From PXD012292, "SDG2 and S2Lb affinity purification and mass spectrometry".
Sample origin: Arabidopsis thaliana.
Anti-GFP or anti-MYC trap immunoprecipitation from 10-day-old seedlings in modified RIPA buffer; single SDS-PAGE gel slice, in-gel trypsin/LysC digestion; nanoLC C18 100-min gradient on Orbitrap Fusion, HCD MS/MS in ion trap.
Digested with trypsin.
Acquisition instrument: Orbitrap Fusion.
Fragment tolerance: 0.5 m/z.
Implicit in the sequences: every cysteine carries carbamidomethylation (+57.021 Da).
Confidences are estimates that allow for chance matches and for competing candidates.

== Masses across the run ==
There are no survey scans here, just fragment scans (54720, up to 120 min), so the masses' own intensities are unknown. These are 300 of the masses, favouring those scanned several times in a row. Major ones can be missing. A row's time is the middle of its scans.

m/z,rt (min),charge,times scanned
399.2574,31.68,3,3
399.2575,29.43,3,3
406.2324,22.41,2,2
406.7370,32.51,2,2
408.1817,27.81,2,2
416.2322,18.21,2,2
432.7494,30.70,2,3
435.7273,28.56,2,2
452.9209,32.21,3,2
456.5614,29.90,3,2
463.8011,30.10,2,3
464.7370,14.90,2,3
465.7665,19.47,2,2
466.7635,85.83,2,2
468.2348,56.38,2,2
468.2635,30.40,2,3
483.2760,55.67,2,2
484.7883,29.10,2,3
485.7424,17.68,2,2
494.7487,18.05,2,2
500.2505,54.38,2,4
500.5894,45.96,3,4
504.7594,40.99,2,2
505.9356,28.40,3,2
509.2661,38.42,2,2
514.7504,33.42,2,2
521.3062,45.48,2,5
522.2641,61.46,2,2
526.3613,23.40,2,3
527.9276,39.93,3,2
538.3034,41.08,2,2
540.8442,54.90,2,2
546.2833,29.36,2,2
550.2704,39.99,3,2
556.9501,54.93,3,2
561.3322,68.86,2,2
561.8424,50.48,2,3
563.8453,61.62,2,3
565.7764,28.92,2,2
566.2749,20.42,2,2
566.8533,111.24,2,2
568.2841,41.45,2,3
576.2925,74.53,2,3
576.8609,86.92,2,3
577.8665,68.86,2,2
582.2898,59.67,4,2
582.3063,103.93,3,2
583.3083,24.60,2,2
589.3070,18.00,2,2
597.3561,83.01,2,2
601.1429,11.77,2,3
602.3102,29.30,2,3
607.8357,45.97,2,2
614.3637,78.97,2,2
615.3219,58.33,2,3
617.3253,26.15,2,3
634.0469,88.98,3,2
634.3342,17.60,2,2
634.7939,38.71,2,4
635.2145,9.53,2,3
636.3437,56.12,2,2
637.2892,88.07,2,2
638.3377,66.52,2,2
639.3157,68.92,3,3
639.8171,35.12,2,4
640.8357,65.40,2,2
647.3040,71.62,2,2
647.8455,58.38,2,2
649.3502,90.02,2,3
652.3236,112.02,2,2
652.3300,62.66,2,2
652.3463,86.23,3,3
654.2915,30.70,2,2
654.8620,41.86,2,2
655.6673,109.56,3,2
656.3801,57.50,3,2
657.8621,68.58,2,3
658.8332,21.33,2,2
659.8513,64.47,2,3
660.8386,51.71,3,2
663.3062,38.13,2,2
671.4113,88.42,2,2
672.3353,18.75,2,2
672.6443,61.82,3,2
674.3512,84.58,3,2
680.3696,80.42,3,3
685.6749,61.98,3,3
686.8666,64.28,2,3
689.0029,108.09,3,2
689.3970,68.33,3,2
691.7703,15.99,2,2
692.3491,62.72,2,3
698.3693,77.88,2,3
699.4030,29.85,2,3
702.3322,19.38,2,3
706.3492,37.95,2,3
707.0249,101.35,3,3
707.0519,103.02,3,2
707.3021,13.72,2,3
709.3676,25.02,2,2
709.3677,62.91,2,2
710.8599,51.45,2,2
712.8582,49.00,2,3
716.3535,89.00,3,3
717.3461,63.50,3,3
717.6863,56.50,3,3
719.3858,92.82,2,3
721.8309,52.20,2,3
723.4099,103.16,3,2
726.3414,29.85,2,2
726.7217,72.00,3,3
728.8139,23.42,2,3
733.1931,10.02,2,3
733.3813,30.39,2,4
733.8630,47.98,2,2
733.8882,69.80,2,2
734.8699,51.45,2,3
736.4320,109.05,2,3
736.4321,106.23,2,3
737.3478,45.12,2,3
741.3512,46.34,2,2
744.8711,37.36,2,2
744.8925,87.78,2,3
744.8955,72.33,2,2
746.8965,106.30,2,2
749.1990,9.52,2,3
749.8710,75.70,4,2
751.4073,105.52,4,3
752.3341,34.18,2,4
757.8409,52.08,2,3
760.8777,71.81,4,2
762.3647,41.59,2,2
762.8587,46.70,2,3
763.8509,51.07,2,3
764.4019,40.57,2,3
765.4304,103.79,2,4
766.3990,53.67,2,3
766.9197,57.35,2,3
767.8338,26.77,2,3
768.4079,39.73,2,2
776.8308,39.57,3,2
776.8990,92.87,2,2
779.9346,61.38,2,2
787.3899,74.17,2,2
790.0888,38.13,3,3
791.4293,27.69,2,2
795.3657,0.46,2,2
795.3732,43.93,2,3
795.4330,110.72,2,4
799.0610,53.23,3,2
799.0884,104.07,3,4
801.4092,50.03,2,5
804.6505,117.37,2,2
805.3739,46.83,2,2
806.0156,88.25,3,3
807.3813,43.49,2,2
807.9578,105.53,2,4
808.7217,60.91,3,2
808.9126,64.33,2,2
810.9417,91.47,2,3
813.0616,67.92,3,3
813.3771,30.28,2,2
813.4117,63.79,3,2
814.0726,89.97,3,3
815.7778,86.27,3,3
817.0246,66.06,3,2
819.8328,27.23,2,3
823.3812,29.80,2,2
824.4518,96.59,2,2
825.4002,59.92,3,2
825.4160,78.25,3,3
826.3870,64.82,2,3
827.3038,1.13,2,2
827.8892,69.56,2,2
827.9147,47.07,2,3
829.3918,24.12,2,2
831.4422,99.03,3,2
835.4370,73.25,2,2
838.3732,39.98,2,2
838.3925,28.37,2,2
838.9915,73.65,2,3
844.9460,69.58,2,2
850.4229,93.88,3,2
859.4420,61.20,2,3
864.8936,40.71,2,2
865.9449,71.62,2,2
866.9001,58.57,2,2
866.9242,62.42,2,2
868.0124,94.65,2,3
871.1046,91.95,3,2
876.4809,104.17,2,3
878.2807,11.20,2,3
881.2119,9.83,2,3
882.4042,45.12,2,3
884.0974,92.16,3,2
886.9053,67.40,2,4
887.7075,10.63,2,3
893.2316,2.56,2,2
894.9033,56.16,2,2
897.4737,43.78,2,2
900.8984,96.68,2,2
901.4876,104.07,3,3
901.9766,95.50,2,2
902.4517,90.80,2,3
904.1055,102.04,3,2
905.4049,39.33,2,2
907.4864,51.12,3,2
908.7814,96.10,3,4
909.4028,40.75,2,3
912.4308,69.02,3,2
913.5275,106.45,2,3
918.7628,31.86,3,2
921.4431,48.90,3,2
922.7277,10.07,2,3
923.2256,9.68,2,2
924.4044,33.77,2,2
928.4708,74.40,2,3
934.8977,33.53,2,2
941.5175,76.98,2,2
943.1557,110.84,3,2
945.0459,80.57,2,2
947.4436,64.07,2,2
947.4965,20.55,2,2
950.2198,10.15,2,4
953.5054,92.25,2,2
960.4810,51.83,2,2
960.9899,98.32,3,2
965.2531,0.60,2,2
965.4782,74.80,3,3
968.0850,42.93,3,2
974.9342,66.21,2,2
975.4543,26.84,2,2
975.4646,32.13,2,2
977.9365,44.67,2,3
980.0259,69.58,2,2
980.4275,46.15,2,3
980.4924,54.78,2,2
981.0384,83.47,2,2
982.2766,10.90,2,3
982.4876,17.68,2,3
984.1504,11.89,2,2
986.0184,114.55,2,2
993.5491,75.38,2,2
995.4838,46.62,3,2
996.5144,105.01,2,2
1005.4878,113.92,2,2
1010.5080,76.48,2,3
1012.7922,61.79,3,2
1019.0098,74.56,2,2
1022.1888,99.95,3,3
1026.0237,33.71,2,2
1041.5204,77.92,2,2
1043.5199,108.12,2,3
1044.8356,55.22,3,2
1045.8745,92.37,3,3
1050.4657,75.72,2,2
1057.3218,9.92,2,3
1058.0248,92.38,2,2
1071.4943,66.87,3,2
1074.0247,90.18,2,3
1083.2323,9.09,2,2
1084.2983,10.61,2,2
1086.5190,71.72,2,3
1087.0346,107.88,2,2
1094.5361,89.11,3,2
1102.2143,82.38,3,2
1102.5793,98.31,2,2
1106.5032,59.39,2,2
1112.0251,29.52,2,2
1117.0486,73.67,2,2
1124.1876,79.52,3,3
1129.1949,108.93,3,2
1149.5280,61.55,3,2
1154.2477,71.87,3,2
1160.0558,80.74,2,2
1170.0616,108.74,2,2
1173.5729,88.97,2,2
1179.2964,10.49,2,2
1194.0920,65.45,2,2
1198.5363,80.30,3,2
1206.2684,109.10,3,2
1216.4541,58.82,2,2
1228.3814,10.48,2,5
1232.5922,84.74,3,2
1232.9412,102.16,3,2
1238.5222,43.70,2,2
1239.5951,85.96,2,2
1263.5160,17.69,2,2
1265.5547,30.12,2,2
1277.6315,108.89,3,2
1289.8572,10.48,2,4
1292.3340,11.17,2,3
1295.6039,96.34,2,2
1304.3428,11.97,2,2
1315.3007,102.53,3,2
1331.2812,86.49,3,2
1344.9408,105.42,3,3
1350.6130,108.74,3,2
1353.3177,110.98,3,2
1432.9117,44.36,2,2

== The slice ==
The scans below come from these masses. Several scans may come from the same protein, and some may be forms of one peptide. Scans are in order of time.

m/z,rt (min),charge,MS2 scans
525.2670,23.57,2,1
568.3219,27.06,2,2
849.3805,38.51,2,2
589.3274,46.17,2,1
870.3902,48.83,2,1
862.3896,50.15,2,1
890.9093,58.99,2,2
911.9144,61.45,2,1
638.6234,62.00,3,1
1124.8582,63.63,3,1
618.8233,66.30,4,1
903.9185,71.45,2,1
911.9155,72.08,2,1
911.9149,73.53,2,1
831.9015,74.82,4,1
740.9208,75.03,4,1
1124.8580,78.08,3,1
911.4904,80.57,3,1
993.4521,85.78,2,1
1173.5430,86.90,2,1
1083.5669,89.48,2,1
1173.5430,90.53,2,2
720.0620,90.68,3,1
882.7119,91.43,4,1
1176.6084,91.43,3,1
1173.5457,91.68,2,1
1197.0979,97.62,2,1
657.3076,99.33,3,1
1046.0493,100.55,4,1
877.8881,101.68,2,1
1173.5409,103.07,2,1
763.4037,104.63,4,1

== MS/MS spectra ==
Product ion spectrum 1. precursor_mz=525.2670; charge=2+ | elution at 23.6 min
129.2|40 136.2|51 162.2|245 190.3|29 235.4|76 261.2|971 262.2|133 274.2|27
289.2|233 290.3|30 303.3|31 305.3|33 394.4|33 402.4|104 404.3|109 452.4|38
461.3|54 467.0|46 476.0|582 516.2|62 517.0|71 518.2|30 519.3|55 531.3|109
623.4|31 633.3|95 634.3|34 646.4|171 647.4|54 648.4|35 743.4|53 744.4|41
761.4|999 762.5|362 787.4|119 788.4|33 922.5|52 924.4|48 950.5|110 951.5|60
Fragment annotation: y2 (303.3) | y3 (402.4) | y4 (531.3) | y5 (646.4) | y6 (761.4) | y7 (924.4) | b2 (289.2) | b3 (404.3) | b4 (519.3) | y1-H2O (129.2) | y6-H2O (743.4) | a2 (261.2) | Imm-Y (136.2) | y5 M+1 (647.4) | y6 M+1 (762.5)
Hits: {"[Delta:H(2)C(2)]-VYDDEVRK": "40%"}
Protein: Ribulose bisphosphate carboxylase/oxygenase activase, chloroplastic (RCA, P10896), if the peptide is right

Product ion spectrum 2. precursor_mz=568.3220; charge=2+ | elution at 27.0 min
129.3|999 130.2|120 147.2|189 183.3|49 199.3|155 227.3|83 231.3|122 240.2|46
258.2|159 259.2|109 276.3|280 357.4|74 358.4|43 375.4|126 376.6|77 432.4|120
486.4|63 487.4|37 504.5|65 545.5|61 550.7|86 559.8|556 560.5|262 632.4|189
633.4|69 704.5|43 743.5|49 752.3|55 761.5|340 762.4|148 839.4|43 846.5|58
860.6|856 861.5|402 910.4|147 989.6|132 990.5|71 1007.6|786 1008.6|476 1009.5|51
Fragment annotation: y1 (147.2) | y4 (432.4) | y5 (545.5) | y6 (632.4) | y7 (761.5) | y8 (860.6) | y9 (1007.6) | b6 (704.5) | b9 (989.6) | y1-H2O (129.3) | b4-H2O (486.4) | b2-H2O or y2-H2O (258.2) | b2 or y2 (276.3) | y3 or b3 (375.4) | precursor-H2O++ (559.8) | y6 M+1 (633.4) | y7 M+1 (762.4) | y8 M+1 (861.5) | y9 M+1 (1008.6)
Hits: {"KFVESLGVEK": "99%"}
Protein: Ribulose bisphosphate carboxylase/oxygenase activase, chloroplastic (RCA, P10896)

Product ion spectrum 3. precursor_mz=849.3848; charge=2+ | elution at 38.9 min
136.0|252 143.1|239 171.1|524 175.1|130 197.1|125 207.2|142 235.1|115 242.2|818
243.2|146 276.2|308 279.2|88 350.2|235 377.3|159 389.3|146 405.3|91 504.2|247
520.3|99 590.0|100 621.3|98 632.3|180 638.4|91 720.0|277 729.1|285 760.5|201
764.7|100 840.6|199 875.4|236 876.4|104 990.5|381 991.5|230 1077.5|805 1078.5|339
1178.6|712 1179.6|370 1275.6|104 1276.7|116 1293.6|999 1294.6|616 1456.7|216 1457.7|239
Fragment annotation: y1 (175.1) | y2 (276.2) | y3 (389.3) | y4 (504.2) | y5 (632.3) | y6 (760.5) | y7 (875.4) | y8 (990.5) | y9 (1077.5) | y10 (1178.6) | y10++ (590.0) | y11 (1293.6) | y12 (1456.7) | y12++ (729.1) | y13++ (764.7) | b2 (171.1) | b3 (242.2) | b4 (405.3) | b5 (520.3) | b6 (621.3) | y11-H2O (1275.6) | y11-H2O++ (638.4) | y12-H2O++ (720.0) | a2 (143.1) | a4 (377.3) | precursor-H2O++ (840.6) | Imm-Y (136.0) | y7 M+1 (876.4) | y8 M+1 (991.5) | y9 M+1 (1078.5) | y10 M+1 (1179.6) | y11 M+1 (1294.6) | y12 M+1 (1457.7)
Hits: {"GLAYDTSDDQQDITR": "99%"}
Protein: Ribulose bisphosphate carboxylase/oxygenase activase, chloroplastic (RCA, P10896)

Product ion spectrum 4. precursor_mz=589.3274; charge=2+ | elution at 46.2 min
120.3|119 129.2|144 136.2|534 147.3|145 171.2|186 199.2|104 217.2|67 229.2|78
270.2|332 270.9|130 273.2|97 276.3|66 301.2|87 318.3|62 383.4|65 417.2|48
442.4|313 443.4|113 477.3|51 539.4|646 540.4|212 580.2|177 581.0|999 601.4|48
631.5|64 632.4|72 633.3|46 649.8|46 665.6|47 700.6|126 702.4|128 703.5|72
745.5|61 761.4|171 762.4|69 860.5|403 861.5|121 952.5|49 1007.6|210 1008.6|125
Compared with scan 2, the neutral mass is about 42.01 Da heavier. Recurring here: that scan's y1, y6, y7, y8 and y9.
Fragment annotation: y1 (147.3) | y2 (276.3) | y5++ (273.2) | y6 (632.4) | y7 (761.4) | y8 (860.5) | y9 (1007.6) | b1 (171.2) | b2 (318.3) | b3 (417.2) | b5 (633.3) | y1-H2O (129.2) | b2-NH3 (301.2) | precursor-H2O++ (580.2) | Imm-F (120.3) | y7 M+1 (762.4) | y8 M+1 (861.5) | y9 M+1 (1008.6)
Hits: {"[Acetyl]-KFVESLGVEK": "90%"}
Protein: Ribulose bisphosphate carboxylase/oxygenase activase, chloroplastic (RCA, P10896)

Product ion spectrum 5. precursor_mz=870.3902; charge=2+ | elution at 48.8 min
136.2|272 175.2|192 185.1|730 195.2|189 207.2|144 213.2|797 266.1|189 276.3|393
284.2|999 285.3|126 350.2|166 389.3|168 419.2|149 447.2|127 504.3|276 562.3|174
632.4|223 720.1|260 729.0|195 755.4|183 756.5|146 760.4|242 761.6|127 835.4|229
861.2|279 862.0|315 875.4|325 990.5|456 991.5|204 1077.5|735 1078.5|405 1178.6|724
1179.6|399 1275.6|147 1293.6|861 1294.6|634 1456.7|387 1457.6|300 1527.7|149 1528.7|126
Relative to scan 3, this peptide measures about 42.01 Da heavier. Shared peaks include that scan's y6, y7, y8, y9, y10, y11, y12 and y12++. Moved by the same mass: that scan's b2 to 213.2, b3 to 284.2, b4 to 447.2, b5 to 562.3.
Fragment annotation: y1 (175.2) | y2 (276.3) | y3 (389.3) | y4 (504.3) | y5 (632.4) | y6 (760.4) | y7 (875.4) | y8 (990.5) | y9 (1077.5) | y10 (1178.6) | y11 (1293.6) | y12 (1456.7) | y12++ (729.0) | y13 (1527.7) | b2 (213.2) | b3 (284.2) | b4 (447.2) | b5 (562.3) | y11-H2O (1275.6) | y12-H2O++ (720.1) | y13-H2O++ (755.4) | b2-H2O (195.2) | b3-H2O (266.1) | a2 (185.1) | a4 (419.2) | precursor-H2O++ (861.2) | Imm-Y (136.2) | y6 M+1 (761.6) | y8 M+1 (991.5) | y9 M+1 (1078.5) | y10 M+1 (1179.6) | y11 M+1 (1294.6) | y12 M+1 (1457.6) | y13 M+1 (1528.7)
Hits: {"[Acetyl]-GLAYDTSDDQQDITR": "85%"}
Protein: Ribulose bisphosphate carboxylase/oxygenase activase, chloroplastic (RCA, P10896)

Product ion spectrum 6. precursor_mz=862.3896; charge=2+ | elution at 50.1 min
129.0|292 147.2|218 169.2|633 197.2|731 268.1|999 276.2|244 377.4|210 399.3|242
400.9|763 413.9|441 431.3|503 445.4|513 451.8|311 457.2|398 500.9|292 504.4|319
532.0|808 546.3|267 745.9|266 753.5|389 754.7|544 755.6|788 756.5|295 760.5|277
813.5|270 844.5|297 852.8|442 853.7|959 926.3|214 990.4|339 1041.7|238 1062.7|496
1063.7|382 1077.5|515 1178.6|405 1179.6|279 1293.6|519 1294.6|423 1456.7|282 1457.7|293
Compared with scan 3, this peptide measures about 26.01 Da heavier. The peaks in common include scan 3's y2, y4, y6, y8, y9, y10, y11 and y12. Shifted by that mass: that scan's b2 to 197.2, b3 to 268.1, b4 to 431.3, b5 to 546.3.
Fragment annotation: y2 (276.2) | y4 (504.4) | y6 (760.5) | y8 (990.4) | y9 (1077.5) | y10 (1178.6) | y11 (1293.6) | y12 (1456.7) | b2 (197.2) | b3 (268.1) | b4 (431.3) | b5 (546.3) | a2 (169.2) | precursor-H2O++ (853.7) | y10 M+1 (1179.6) | y11 M+1 (1294.6) | y12 M+1 (1457.7)
Hits: {"[Delta:H(2)C(2)]-GLAYDTSDDQQDITR": "90%"}
Protein: Ribulose bisphosphate carboxylase/oxygenase activase, chloroplastic (RCA, P10896)

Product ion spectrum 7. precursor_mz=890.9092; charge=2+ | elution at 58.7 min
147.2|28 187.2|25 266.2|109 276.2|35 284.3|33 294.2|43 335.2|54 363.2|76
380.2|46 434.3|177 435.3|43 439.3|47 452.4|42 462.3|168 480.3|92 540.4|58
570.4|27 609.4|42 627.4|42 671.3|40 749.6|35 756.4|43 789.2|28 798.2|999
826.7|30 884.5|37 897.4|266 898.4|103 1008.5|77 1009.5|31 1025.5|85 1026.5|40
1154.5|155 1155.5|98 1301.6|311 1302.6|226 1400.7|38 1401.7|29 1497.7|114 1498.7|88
Fragment annotation: y1 (147.2) | y2 (276.2) | y3 (439.3) | y4 (540.4) | y5 (671.3) | y7 (897.4) | y8 (1025.5) | y9 (1154.5) | y10 (1301.6) | y11 (1400.7) | y12 (1497.7) | y12++ (749.6) | y13++ (798.2) | y14++ (826.7) | b2 (187.2) | b3 (284.3) | b5 (480.3) | b6 (627.4) | b7 (756.4) | b8 (884.5) | y8-NH3 (1008.5) | b3-H2O (266.2) | b4-H2O (363.2) | b5-H2O (462.3) | b6-H2O (609.4) | a5 (452.4) | y7 M+1 (898.4) | y8-NH3 M+1 (1009.5) | y8 M+1 (1026.5) | y9 M+1 (1155.5) | y10 M+1 (1302.6) | y11 M+1 (1401.7) | y12 M+1 (1498.7)
Hits: {"EGPPVFEQPEMTYEK": "99%"}
Protein: Ribulose bisphosphate carboxylase/oxygenase activase, chloroplastic (RCA, P10896)

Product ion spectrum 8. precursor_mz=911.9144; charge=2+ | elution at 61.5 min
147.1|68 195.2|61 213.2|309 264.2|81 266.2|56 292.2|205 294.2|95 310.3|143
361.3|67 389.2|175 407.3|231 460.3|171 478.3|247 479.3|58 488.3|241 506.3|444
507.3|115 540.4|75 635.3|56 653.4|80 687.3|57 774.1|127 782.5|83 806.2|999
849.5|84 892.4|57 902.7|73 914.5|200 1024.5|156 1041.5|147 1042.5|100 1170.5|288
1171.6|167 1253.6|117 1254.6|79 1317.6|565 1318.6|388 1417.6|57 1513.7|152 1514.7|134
Fragment annotation: y1 (147.1) | y4 (540.4) | y5 (687.3) | y8 (1041.5) | y9 (1170.5) | y10 (1317.6) | y12 (1513.7) | y13++ (806.2) | b2 (213.2) | b3 (310.3) | b4 (407.3) | b5 (506.3) | b6 (653.4) | b7 (782.5) | y8-NH3 (1024.5) | b2-H2O (195.2) | b3-H2O (292.2) | b4-H2O (389.2) | b5-H2O (488.3) | b6-H2O (635.3) | b8-H2O (892.4) | a5 (478.3) | b5 M+1 (507.3) | y8 M+1 (1042.5) | y9 M+1 (1171.6) | y10 M+1 (1318.6) | y12 M+1 (1514.7)
Hits: {"[Delta:H(2)C(2)]-EGPPVFEQPEM[Oxidation]TYEK": "80%"}
Protein: Ribulose bisphosphate carboxylase/oxygenase activase, chloroplastic (RCA, P10896), if the peptide is right

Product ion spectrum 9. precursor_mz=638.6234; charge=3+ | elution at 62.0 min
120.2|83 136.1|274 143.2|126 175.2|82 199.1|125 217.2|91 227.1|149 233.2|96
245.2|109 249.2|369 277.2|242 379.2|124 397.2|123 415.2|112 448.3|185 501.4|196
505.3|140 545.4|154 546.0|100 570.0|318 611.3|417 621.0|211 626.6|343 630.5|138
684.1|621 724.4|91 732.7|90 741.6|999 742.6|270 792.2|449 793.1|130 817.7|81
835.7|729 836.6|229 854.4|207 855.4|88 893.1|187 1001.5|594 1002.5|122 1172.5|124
Fragment annotation: y1 (175.2) | y3 (448.3) | y4 (611.3) | y5 (724.4) | y7++ (505.3) | y8++ (570.0) | y9++ (626.6) | y10++ (684.1) | y11++ (741.6) | y12++ (792.2) | y13++ (835.7) | y14++ (893.1) | b2 (245.2) | b2-H2O (227.1) | b4-H2O (415.2) | b10-H2O (1172.5) | a2 or b4++ (217.2) | Imm-Y (136.1)
Hits: {"EDSTDDIERELYICR": "99%"}
Protein: Ferredoxin-dependent glutamate synthase 1, chloroplastic/mitochondrial (GLU1, Q9ZNZ7)

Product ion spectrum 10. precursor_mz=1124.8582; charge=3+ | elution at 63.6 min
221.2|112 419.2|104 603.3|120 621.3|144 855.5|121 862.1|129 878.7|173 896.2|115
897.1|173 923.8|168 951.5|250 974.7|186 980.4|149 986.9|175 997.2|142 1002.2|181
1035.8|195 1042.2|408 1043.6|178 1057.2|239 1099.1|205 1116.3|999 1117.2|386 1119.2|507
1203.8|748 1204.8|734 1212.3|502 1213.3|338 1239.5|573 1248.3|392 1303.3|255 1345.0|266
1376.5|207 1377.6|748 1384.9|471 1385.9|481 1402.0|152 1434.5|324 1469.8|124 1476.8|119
Fragment annotation: y8 (951.5) | y12 (1402.0) | y16++ (923.8) | y22++ (1203.8) | y23++ (1239.5) | y24++ (1303.3) | y25++ (1376.5) | y27++ (1469.8) | y27+++ (980.4) | b2 (221.2) | b6 (621.3) | b8 (896.2) | b19++ (986.9) | b6-H2O (603.3) | precursor-H2O+++ (1119.2)
Hits: {"GM[Dioxidation]VDSVFQAPM[Oxidation]GTGTHHAVLSSYEYVSQGLR": "35%"}
Protein: Ribulose bisphosphate carboxylase/oxygenase activase, chloroplastic (RCA, P10896), if the peptide is right

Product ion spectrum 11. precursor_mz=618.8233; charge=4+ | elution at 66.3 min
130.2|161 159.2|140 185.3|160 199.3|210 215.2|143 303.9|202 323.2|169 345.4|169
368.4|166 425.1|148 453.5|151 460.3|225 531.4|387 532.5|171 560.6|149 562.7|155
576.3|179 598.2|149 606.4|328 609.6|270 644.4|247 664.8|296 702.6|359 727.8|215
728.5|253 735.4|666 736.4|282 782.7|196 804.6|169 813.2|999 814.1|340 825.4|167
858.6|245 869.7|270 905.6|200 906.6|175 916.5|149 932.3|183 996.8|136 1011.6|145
Fragment annotation: y3 (345.4) | y4 (460.3) | y5 (531.4) | y6 (644.4) | y10++ (562.7) | y13++ (727.8) | y15++ (813.2) | y16++ (869.7) | b4 (323.2) | b6 (606.4) | b6++ (303.9) | b7 (735.4) | b7++ (368.4) | b8++ (425.1) | b9 (905.6) | b9++ (453.5) | b11++ (560.6) | y8 or b16++ (858.6) | Imm-W (159.2) | y5 M+1 (532.5) | b7 M+1 (736.4)
Hits: {"HAGGPWELGLTETHQTLIAN[Deamidated]GLR": "98%"}
Protein: Ferredoxin-dependent glutamate synthase 1, chloroplastic/mitochondrial (GLU1, Q9ZNZ7)

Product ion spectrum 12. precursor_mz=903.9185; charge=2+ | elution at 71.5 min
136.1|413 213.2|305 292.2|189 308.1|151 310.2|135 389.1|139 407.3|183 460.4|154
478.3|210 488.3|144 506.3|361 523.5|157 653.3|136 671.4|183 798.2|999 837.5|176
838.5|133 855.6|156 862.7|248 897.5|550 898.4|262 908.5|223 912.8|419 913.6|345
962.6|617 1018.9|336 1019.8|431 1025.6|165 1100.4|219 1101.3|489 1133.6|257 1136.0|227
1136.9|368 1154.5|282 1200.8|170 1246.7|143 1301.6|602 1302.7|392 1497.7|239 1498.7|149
Compared with scan 7, the neutral mass is about 26.02 Da heavier. Shared peaks include scan 7's y5, y7, y8, y9, y10, y12 and y13++. Moved by the same mass: that scan's b2 to 213.2, b3 to 310.2, b5 to 506.3.
Fragment annotation: y5 (671.4) | y7 (897.5) | y8 (1025.6) | y9 (1154.5) | y10 (1301.6) | y12 (1497.7) | y13++ (798.2) | b2 (213.2) | b3 (310.2) | b4 (407.3) | b5 (506.3) | b3-H2O (292.2) | b4-H2O (389.1) | b5-H2O (488.3) | a5 (478.3) | b6 or y5-H2O (653.3) | Imm-Y (136.1) | y7 M+1 (898.4) | y10 M+1 (1302.7) | y12 M+1 (1498.7)
Hits: {"[Delta:H(2)C(2)]-EGPPVFEQPEMTYEK": "85%"}
Protein: Ribulose bisphosphate carboxylase/oxygenase activase, chloroplastic (RCA, P10896)

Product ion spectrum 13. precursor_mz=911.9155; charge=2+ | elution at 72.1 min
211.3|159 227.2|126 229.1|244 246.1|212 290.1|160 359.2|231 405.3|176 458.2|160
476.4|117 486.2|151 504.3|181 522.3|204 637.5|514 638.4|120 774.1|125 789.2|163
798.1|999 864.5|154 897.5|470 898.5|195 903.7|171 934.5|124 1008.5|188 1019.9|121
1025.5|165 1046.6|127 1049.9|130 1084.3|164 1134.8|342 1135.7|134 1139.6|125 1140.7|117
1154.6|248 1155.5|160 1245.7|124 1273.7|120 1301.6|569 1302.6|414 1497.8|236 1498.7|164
Fragment annotation: y7 (897.5) | y8 (1025.5) | y9 (1154.6) | y10 (1301.6) | y12 (1497.8) | y13++ (798.1) | b2 (229.1) | b5 (522.3) | y8-NH3 (1008.5) | y13-H2O++ (789.2) | b4-H2O (405.3) | b5-H2O (504.3) | y7 M+1 (898.5) | y9 M+1 (1155.5) | y10 M+1 (1302.6) | y12 M+1 (1498.7)
Hits: {"[Acetyl]-EGPPVFEQPEMTYEK": "30%"}
Protein: Ribulose bisphosphate carboxylase/oxygenase activase, chloroplastic (RCA, P10896), if the peptide is right

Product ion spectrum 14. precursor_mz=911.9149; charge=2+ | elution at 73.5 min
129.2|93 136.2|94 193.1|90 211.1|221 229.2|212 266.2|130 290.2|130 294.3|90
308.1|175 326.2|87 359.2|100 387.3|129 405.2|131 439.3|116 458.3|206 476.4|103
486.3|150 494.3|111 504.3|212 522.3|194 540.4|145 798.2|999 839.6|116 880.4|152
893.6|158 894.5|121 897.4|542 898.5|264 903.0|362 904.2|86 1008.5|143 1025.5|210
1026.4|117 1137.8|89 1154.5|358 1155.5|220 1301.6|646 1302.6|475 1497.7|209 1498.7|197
Relative to scan 7, the neutral mass is about 42.01 Da heavier. Shared peaks include that scan's y3, y4, y7, y8, y9, y10, y12 and y13++. Moved by the same mass: that scan's b2 to 229.2, b3 to 326.2, b5 to 522.3.
Fragment annotation: y3 (439.3) | y4 (540.4) | y7 (897.4) | y8 (1025.5) | y9 (1154.5) | y10 (1301.6) | y12 (1497.7) | y13++ (798.2) | b2 (229.2) | b3 (326.2) | b5 (522.3) | y1-H2O (129.2) | y7-NH3 (880.4) | y8-NH3 (1008.5) | b2-H2O (211.1) | b3-H2O (308.1) | b4-H2O (405.2) | b5-H2O (504.3) | a5 (494.3) | precursor-H2O++ (903.0) | Imm-Y (136.2) | y7 M+1 (898.5) | y8 M+1 (1026.4) | y9 M+1 (1155.5) | y10 M+1 (1302.6) | y12 M+1 (1498.7)
Hits: {"[Acetyl]-EGPPVFEQPEMTYEK": "50%"}
Protein: Ribulose bisphosphate carboxylase/oxygenase activase, chloroplastic (RCA, P10896), if the peptide is right

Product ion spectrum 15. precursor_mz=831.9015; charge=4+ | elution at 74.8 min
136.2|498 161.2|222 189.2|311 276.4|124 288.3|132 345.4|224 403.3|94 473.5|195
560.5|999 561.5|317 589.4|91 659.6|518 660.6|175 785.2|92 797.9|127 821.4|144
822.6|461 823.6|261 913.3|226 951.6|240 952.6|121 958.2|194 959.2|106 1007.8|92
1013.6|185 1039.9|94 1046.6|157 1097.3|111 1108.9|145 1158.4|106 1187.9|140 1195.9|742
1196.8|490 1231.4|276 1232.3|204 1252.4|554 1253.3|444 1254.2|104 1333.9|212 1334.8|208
Fragment annotation: y2 (288.3) | y3 (345.4) | y4 (473.5) | y5 (560.5) | y6 (659.6) | y7 (822.6) | y8 (951.6) | y22++ (1195.9) | y22+++ (797.9) | y23++ (1231.4) | y23+++ (821.4) | y29+++ (1046.6) | b2 (189.2) | b4 (403.3) | b6 (589.4) | b23++ (1187.9) | b24++ (1252.4) | b25++ (1333.9) | b22-H2O++ (1097.3) | a2 (161.2) | b18++ or y25+++ (913.3) | y28+++ or b29+++ (1013.6) | Imm-Y (136.2) | y5 M+1 (561.5) | y6 M+1 (660.6) | y7 M+1 (823.6) | y8 M+1 (952.6)
Hits: {"GMVDSVFQAPMGTGTHHAVLSSYEYVSQGLR": "90%"}
Protein: Ribulose bisphosphate carboxylase/oxygenase activase, chloroplastic (RCA, P10896)

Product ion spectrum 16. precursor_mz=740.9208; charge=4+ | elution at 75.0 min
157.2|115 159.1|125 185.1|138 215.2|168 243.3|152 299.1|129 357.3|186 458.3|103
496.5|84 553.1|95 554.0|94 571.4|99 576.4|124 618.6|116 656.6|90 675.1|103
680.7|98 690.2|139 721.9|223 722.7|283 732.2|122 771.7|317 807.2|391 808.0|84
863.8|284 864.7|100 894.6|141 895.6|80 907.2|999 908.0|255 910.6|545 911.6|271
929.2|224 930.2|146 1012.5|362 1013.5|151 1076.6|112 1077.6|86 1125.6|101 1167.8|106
Fragment annotation: y13++ (721.9) | y14++ (771.7) | y15++ (807.2) | y16++ (863.8) | y16+++ (576.4) | y17++ (929.2) | y25+++ (907.2) | b2 (243.3) | b5++ (299.1) | b8 (894.6) | b9++ (496.5) | b10++ (553.1) | b11++ (618.6) | b12++ (675.1) | y1-H2O (157.2) | a2 (215.2) | a10 (1076.6) | b8 M+1 (895.6)
Hits: {"LEPTRPSIPIMLAVGAVHQHLIQNGLR": "90%"}
Protein: Ferredoxin-dependent glutamate synthase 1, chloroplastic/mitochondrial (GLU1, Q9ZNZ7)

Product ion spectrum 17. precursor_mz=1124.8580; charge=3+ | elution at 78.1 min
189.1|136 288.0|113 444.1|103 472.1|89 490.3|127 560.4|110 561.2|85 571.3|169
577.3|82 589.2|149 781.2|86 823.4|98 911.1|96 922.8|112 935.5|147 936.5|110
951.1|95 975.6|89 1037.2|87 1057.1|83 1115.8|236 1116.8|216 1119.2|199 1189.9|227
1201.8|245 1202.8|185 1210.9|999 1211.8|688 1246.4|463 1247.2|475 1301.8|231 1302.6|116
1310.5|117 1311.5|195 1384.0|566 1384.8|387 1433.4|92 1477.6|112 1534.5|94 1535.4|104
Fragment annotation: none
Hits: unassigned

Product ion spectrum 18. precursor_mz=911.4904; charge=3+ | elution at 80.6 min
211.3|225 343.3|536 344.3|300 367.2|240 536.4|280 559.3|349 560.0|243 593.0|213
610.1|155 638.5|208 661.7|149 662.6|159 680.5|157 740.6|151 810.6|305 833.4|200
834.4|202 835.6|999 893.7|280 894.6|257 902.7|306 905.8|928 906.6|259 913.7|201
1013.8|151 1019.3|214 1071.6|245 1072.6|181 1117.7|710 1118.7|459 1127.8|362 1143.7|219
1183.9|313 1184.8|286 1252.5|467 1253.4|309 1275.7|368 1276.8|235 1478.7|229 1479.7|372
Fragment annotation: y10 (1117.7) | y10++ (559.3) | y11++ (610.1) | y12 (1275.7) | y12++ (638.5) | y22++ (1183.9) | y23++ (1252.5) | y23+++ (835.6) | b3 (367.2) | b9 (1071.6) | b9++ (536.4) | b10++ (593.0) | precursor-H2O+++ (905.8) | b9 M+1 (1072.6) | y10 M+1 (1118.7) | y12 M+1 (1276.8)
Hits: {"TQHLDLSYLLSSVGTPSLSSTEIRK": "90%"}
Protein: Ferredoxin-dependent glutamate synthase 1, chloroplastic/mitochondrial (GLU1, Q9ZNZ7)

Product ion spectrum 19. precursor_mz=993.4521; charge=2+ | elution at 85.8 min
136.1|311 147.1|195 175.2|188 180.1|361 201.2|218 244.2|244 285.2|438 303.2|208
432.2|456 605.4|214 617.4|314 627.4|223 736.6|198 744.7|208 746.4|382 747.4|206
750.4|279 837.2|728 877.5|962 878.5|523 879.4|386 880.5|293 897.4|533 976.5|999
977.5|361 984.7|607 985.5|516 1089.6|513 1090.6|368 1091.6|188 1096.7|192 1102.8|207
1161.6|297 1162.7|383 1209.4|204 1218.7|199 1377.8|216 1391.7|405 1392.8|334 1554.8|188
Fragment annotation: y1 (147.1) | y5 (617.4) | y6 (746.4) | y7 (877.5) | y8 (976.5) | y9 (1089.6) | y12 (1391.7) | y13 (1554.8) | b2 (303.2) | b3 (432.2) | b7 (897.4) | b2-H2O (285.2) | precursor-H2O++ (984.7) | Imm-Y (136.1) | y6 M+1 (747.4) | y7 M+1 (878.5) | y8 M+1 (977.5) | y9 M+1 (1090.6) | y12 M+1 (1392.8)
Hits: {"[Acetyl]-LM[Oxidation]EYGNMLVMEQENVK": "75%"}
Protein: Ribulose bisphosphate carboxylase/oxygenase activase, chloroplastic (RCA, P10896), if the peptide is right

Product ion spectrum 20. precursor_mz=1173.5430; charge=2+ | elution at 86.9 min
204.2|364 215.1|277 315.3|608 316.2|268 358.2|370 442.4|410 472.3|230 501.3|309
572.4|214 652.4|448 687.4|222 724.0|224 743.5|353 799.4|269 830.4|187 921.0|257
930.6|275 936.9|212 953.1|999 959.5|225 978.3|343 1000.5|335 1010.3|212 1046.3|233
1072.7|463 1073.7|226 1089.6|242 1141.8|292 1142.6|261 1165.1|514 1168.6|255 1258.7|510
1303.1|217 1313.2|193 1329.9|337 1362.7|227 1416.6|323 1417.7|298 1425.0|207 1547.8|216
Fragment annotation: y3 (315.3) | y5 (501.3) | y6 (572.4) | y8 (743.5) | y9 (830.4) | y10 (959.5) | y11 (1072.7) | y13 (1258.7) | y14 (1329.9) | y15 (1416.6) | y16 (1547.8) | y19++ (953.1) | y20++ (1010.3) | b2 (215.1) | b4 (442.4) | b6 (652.4) | b7 (799.4) | b8 (930.6) | b9-NH3 (1000.5) | y11 M+1 (1073.7) | y15 M+1 (1417.7)
Hits: {"[Delta:H(2)C(2)]-MGINPIM[Oxidation]MSAGELESGNAGEPAK": "80%"}
Protein: Ribulose bisphosphate carboxylase/oxygenase activase, chloroplastic (RCA, P10896), if the peptide is right

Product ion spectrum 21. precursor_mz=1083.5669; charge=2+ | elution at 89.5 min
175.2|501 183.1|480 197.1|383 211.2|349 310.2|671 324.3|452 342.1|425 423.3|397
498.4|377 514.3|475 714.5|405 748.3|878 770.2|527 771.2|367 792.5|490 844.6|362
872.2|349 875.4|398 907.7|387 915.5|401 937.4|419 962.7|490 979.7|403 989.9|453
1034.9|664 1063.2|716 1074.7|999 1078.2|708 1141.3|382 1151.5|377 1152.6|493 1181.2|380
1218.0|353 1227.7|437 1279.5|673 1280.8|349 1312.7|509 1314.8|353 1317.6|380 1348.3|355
Fragment annotation: y1 (175.2) | y4 (514.3) | y6 (748.3) | y8 (962.7) | y14++ (792.5) | b2 (197.1) | b3 (310.2) | b4 (423.3) | precursor-H2O++ (1074.7)
Hits: {"VPIICTGNDFSTLYAP[Oxidation]LIR": "35%"}
Protein: Ribulose bisphosphate carboxylase/oxygenase activase, chloroplastic (RCA, P10896), if the peptide is right

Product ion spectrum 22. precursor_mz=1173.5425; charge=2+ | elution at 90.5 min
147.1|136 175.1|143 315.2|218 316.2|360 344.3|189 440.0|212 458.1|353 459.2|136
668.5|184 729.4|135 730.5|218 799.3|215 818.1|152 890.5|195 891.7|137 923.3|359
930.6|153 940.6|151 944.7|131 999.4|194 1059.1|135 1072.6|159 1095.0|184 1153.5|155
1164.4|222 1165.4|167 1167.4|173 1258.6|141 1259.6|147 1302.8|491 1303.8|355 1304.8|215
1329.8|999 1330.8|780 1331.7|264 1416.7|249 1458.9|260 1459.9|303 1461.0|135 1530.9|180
Fragment annotation: y1 (147.1) | y3 (315.2) | y11 (1072.6) | y13 (1258.6) | y14 (1329.8) | y15 (1416.7) | b3 (344.3) | b4 (458.1) | b6 (668.5) | b7 (799.3) | b8 (930.6) | b4-H2O (440.0) | b9-H2O (999.4) | a3 (316.2) | precursor-H2O++ (1164.4) | b4 M+1 (459.2) | y14 M+1 (1330.8)
Hits: {"[Acetyl]-MGINPIMMSAGELESGNAGEPAK": "35%"}
Protein: Ribulose bisphosphate carboxylase/oxygenase activase, chloroplastic (RCA, P10896), if the peptide is right

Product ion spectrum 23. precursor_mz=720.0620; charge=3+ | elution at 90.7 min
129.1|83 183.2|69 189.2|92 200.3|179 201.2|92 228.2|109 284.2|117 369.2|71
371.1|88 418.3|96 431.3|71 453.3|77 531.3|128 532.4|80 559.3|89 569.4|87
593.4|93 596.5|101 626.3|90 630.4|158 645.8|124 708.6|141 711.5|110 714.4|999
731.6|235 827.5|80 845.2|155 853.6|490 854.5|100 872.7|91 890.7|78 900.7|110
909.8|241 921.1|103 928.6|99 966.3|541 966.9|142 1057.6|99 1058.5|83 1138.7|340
Fragment annotation: y3 (418.3) | y4 (531.3) | y5 (630.4) | y8 (928.6) | y9 (1057.6) | y10++ (593.4) | y12++ (731.6) | y14++ (845.2) | y15++ (909.8) | y16++ (966.3) | b2 (228.2) | y7-H2O (853.6) | y15-H2O++ (900.7) | b4-NH3 (453.3) | b7-NH3 (827.5) | b16-H2O++ (890.7) | a2 (200.3) | precursor-H2O+++ (714.4) | y9 M+1 (1058.5)
Hits: {"QVIENIFEKEGLQVLGWR": "99%"}
Protein: Ferredoxin-dependent glutamate synthase 1, chloroplastic/mitochondrial (GLU1, Q9ZNZ7)

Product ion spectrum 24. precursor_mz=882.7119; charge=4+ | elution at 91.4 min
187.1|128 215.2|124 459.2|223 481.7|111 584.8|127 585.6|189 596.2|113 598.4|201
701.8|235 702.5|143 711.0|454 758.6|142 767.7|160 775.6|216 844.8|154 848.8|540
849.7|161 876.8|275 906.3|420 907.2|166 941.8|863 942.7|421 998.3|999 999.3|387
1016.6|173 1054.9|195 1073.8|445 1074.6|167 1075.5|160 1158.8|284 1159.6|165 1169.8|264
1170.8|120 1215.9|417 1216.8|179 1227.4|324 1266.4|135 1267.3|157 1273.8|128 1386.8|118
Fragment annotation: y10 (1158.8) | y11 (1273.8) | y12 (1386.8) | y15++ (848.8) | y16++ (906.3) | y17++ (941.8) | y18++ (998.3) | y19++ (1054.9) | y21++ (1169.8) | y22++ (1227.4) | b9++ (481.7) | b11++ (596.2) | b13++ (711.0) | b14++ (767.7) | y10 M+1 (1159.6)
Hits: {"QEVHTNGPVLDDDILADPLVIDAIENEKVVEK": "45%", "QEVHTNGPVLDDDIIADPLVIDAIENEKVVEK": "45%"}
Mass alone cannot separate the I and L versions.
Protein: Ferredoxin-dependent glutamate synthase 1, chloroplastic/mitochondrial (GLU1, Q9ZNZ7)

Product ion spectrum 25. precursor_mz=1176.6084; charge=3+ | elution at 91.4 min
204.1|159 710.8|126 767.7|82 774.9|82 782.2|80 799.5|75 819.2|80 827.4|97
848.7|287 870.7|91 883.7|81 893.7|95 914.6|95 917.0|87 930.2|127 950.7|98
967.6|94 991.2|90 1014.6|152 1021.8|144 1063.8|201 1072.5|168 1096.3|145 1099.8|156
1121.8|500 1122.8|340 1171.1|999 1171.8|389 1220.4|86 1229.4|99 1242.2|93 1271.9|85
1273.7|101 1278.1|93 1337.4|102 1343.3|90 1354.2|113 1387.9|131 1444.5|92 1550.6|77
Fragment annotation: y11 (1273.7) | y15++ (848.7) | b13++ (710.8) | b14++ (767.7) | b17++ (917.0) | b19++ (1021.8) | b24++ (1278.1) | y7-H2O (827.4)
Hits: {"QEVHTNGPVLDDDILADPLVIDAIENEKVVEK": "30%", "QEVHTNGPVLDDDIIADPLVIDAIENEKVVEK": "30%"}
Mass alone cannot separate the I and L versions.
Protein: Ferredoxin-dependent glutamate synthase 1, chloroplastic/mitochondrial (GLU1, Q9ZNZ7), if the peptide is right

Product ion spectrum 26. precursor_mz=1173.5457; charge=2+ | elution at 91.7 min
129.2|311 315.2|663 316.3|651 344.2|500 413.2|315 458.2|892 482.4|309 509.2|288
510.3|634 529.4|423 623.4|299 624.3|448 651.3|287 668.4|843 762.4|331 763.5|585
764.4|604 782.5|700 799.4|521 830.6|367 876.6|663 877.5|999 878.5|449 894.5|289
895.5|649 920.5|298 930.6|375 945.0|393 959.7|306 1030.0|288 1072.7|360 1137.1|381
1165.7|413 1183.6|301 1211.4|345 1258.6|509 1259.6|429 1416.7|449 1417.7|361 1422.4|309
Fragment annotation: y3 (315.2) | y9 (830.6) | y10 (959.7) | y11 (1072.7) | y13 (1258.6) | y15 (1416.7) | y19++ (945.0) | b3 (344.2) | b4 (458.2) | b6 (668.4) | b7 (799.4) | b8 (930.6) | y1-H2O (129.2) | b6-NH3 (651.3) | b7-NH3 (782.5) | y13 M+1 (1259.6) | y15 M+1 (1417.7)
Hits: {"[Delta:H(2)C(2)]-M[Oxidation]GINPIMMSAGELESGNAGEPAK": "35%"}
Protein: Ribulose bisphosphate carboxylase/oxygenase activase, chloroplastic (RCA, P10896), if the peptide is right

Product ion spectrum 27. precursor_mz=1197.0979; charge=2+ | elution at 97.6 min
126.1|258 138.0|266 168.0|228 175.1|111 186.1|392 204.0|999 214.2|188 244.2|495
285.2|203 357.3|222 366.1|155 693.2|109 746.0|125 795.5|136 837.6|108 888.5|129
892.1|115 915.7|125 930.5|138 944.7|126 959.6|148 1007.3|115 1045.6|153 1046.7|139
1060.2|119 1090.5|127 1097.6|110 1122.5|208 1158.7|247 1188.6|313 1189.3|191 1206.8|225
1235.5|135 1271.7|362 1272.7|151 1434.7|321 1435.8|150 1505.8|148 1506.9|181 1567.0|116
Fragment annotation: y2 (244.2) | y3 (357.3) | y8 (930.5) | y9 (1045.6) | y10 (1158.7) | y11 (1271.7) | y12 (1434.7) | y13 (1505.8) | y21++ (1090.5) | b2 (214.2) | b3 (285.2) | b10 (888.5) | b11 (959.6) | b12 (1122.5) | b13 (1235.5) | a2 (186.1) | precursor-H2O++ (1188.6) | y11 M+1 (1272.7) | y12 M+1 (1435.8)
Hits: {"NVAAGM[Oxidation]TGGLAYLLDEDDTLLPK": "90%"}
Protein: Ferredoxin-dependent glutamate synthase 1, chloroplastic/mitochondrial (GLU1, Q9ZNZ7)

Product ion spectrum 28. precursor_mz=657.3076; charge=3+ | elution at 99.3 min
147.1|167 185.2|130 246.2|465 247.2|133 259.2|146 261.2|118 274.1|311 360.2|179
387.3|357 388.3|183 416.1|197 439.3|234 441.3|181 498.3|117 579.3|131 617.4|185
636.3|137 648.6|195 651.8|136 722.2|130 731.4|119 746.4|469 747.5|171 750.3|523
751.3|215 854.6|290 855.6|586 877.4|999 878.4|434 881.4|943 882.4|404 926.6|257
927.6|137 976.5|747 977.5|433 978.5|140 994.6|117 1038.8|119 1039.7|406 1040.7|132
Fragment annotation: y1 (147.1) | y2 (246.2) | y3 (360.2) | y5 (617.4) | y6 (746.4) | y7 (877.4) | y7++ (439.3) | y8 (976.5) | b3 (416.1) | b4 (579.3) | b5 (636.3) | b6 (750.3) | b7 (881.4) | b7++ (441.3) | b8 (994.6) | a2 (259.2) | y6 M+1 (747.5) | b6 M+1 (751.3) | y7 M+1 (878.4) | b7 M+1 (882.4) | y8 M+1 (977.5)
Hits: {"[Acetyl]-LMEYGNMLVMEQENVK": "85%"}
Protein: Ribulose bisphosphate carboxylase/oxygenase activase, chloroplastic (RCA, P10896)

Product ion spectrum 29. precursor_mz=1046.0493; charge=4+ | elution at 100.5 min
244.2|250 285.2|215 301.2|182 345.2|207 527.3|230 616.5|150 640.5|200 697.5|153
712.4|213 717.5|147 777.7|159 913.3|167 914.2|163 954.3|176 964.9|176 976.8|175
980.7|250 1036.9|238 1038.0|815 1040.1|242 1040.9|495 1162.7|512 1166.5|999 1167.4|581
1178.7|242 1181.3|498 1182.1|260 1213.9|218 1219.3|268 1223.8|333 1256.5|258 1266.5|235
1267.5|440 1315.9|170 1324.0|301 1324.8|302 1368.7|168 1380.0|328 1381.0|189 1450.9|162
Fragment annotation: y2 (244.2) | y24++ (1380.0) | y31+++ (1162.7) | y32+++ (1181.3) | y33+++ (1219.3) | b3 (285.2) | b5 (527.3) | b7 (697.5) | b13 (1324.8) | b12-H2O (1178.7) | y10++ or b6 (640.5) | y9 or y20++ (1166.5) | b25++ or y22++ (1266.5)
Hits: {"GNILELGPEN[Deamidated]ASQVILSNPVLNEGALEELM[Oxidation]KDQYLKPK": "20%", "GNILELGPENASQVILSNPVLNEGALEELM[Oxidation]KDQ[Deamidated]YLKPK": "20%", "GNILELGPENASQVILSN[Deamidated]PVLNEGALEELM[Oxidation]KDQYLKPK": "15%", "GNILELGPENASQVILSNPVLN[Deamidated]EGALEELM[Oxidation]KDQYLKPK": "10%"}
Too few site-determining ions to place the modification firmly.
Protein: Ferredoxin-dependent glutamate synthase 1, chloroplastic/mitochondrial (GLU1, Q9ZNZ7), if the peptide is right

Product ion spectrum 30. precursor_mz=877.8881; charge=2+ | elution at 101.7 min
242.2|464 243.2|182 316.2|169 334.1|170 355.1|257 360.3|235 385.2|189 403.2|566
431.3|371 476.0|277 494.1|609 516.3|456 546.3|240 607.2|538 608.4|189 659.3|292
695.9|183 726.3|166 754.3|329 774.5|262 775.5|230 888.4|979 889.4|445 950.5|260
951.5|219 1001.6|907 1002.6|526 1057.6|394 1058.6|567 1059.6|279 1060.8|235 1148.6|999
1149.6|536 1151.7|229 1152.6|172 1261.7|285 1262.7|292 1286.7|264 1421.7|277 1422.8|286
Fragment annotation: y4 (360.3) | y5 (431.3) | y6 (546.3) | y7 (659.3) | y8 (774.5) | y9 (888.4) | y10 (1001.6) | y11 (1148.6) | y12 (1261.7) | y13 (1421.7) | b2 (334.1) | b3 (494.1) | b4 (607.2) | b5 (754.3) | b2-H2O (316.2) | a5 (726.3) | b4 M+1 (608.4) | y9 M+1 (889.4) | y10 M+1 (1002.6) | y11 M+1 (1149.6) | y13 M+1 (1422.8)
Hits: {"[Delta:H(2)C(2)]-M[Oxidation]CCLFINDLDAGAGR": "90%"}
Protein: Ribulose bisphosphate carboxylase/oxygenase activase, chloroplastic (RCA, P10896)

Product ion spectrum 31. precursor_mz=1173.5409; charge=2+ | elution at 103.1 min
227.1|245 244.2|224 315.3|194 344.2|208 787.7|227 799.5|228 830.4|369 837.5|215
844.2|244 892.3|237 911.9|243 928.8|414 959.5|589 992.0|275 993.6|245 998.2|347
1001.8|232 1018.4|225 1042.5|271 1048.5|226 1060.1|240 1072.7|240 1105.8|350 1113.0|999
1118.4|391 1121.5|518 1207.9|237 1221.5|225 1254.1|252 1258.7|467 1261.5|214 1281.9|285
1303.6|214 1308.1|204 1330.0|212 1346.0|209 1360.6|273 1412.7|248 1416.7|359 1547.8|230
Fragment annotation: none
Hits: none found

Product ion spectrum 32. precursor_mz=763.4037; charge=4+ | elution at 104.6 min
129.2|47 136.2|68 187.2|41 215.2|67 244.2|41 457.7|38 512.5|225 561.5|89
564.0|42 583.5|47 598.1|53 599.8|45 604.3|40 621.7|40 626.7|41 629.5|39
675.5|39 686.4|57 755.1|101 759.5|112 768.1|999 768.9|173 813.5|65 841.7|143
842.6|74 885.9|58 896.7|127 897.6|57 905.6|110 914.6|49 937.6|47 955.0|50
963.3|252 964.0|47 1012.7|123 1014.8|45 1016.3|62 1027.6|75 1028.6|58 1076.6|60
Fragment annotation: y8 (937.6) | y14++ (768.1) | y14+++ (512.5) | y15++ (841.7) | y15+++ (561.5) | y16++ (905.6) | y17++ (963.3) | y18++ (1012.7) | y18+++ (675.5) | b7 (813.5) | b8 (914.6) | b9 (1027.6) | b10++ (564.0) | a6 (686.4) | y16-H2O++ or b8-H2O (896.7) | b9 M+1 (1028.6)
Hits: {"IKDEDIVTLVDQFPGQSIDFFGALRAR": "90%"}
Protein: Ribulose bisphosphate carboxylase/oxygenase activase, chloroplastic (RCA, P10896)

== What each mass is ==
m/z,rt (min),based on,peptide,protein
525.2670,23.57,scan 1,[Delta:H(2)C(2)]-VYDDEVRK (only a guess),"RCA, if the peptide is right"
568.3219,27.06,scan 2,KFVESLGVEK,RCA
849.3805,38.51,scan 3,GLAYDTSDDQQDITR,RCA
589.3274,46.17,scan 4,[Acetyl]-KFVESLGVEK,RCA
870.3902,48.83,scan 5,[Acetyl]-GLAYDTSDDQQDITR,RCA
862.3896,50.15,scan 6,[Delta:H(2)C(2)]-GLAYDTSDDQQDITR,RCA
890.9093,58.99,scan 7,EGPPVFEQPEMTYEK,RCA
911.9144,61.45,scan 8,[Delta:H(2)C(2)]-EGPPVFEQPEM[Oxidation]TYEK (uncertain),"RCA, if the peptide is right"
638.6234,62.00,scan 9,EDSTDDIERELYICR,GLU1
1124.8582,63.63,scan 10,GM[Dioxidation]VDSVFQAPM[Oxidation]GTGTHHAVLSSYEYVSQGLR (only a guess),"RCA, if the peptide is right"
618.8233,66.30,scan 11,HAGGPWELGLTETHQTLIAN[Deamidated]GLR,GLU1
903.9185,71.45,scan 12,[Delta:H(2)C(2)]-EGPPVFEQPEMTYEK,RCA
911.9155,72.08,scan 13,[Acetyl]-EGPPVFEQPEMTYEK (only a guess),"RCA, if the peptide is right"
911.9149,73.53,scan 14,[Acetyl]-EGPPVFEQPEMTYEK (uncertain),"RCA, if the peptide is right"
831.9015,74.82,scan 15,GMVDSVFQAPMGTGTHHAVLSSYEYVSQGLR,RCA
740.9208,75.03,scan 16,LEPTRPSIPIMLAVGAVHQHLIQNGLR,GLU1
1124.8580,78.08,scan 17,no label,-
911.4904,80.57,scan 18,TQHLDLSYLLSSVGTPSLSSTEIRK,GLU1
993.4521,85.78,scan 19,[Acetyl]-LM[Oxidation]EYGNMLVMEQENVK (uncertain),"RCA, if the peptide is right"
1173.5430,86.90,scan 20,[Delta:H(2)C(2)]-MGINPIM[Oxidation]MSAGELESGNAGEPAK (uncertain),"RCA, if the peptide is right"
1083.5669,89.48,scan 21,VPIICTGNDFSTLYAP[Oxidation]LIR (only a guess),"RCA, if the peptide is right"
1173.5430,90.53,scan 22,[Acetyl]-MGINPIMMSAGELESGNAGEPAK (only a guess),"RCA, if the peptide is right"
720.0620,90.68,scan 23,QVIENIFEKEGLQVLGWR,GLU1
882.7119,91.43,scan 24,QEVHTNGPVLDDDILADPLVIDAIENEKVVEK (I or L uncertain),GLU1
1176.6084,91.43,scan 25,QEVHTNGPVLDDDILADPLVIDAIENEKVVEK (only a guess),"GLU1, if the peptide is right"
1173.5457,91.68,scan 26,[Delta:H(2)C(2)]-M[Oxidation]GINPIMMSAGELESGNAGEPAK (only a guess),"RCA, if the peptide is right"
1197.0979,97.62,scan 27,NVAAGM[Oxidation]TGGLAYLLDEDDTLLPK,GLU1
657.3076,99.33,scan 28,[Acetyl]-LMEYGNMLVMEQENVK,RCA
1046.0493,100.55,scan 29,GNILELGPEN[Deamidated]ASQVILSNPVLNEGALEELM[Oxidation]KDQYLKPK (only a guess),"GLU1, if the peptide is right"
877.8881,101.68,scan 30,[Delta:H(2)C(2)]-M[Oxidation]CCLFINDLDAGAGR,RCA
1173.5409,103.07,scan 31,no label,-
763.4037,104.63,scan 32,IKDEDIVTLVDQFPGQSIDFFGALRAR,RCA

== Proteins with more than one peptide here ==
- Scans 2, 3, 4, 5, 6, 7, 12, 15, 28, 30 and 32: 7 peptides of Ribulose bisphosphate carboxylase/oxygenase activase, chloroplastic (RCA, P10896). These scans cover residues 73-87, 90-120, 222-236, 325-351, 359-368 and 378-408 of its 474 residues. Scans 1, 8, 10, 13, 14, 19, 20, 21, 22 and 26 may belong here too.
- Scans 9, 11, 16, 18, 23, 24 and 27: 7 peptides of Ferredoxin-dependent glutamate synthase 1, chloroplastic/mitochondrial (GLU1, Q9ZNZ7). These scans cover residues 196-213, 243-257, 719-745, 1175-1197, 1313-1369 and 1519-1541 of its 1622 residues. Scans 25 and 29 may belong here too.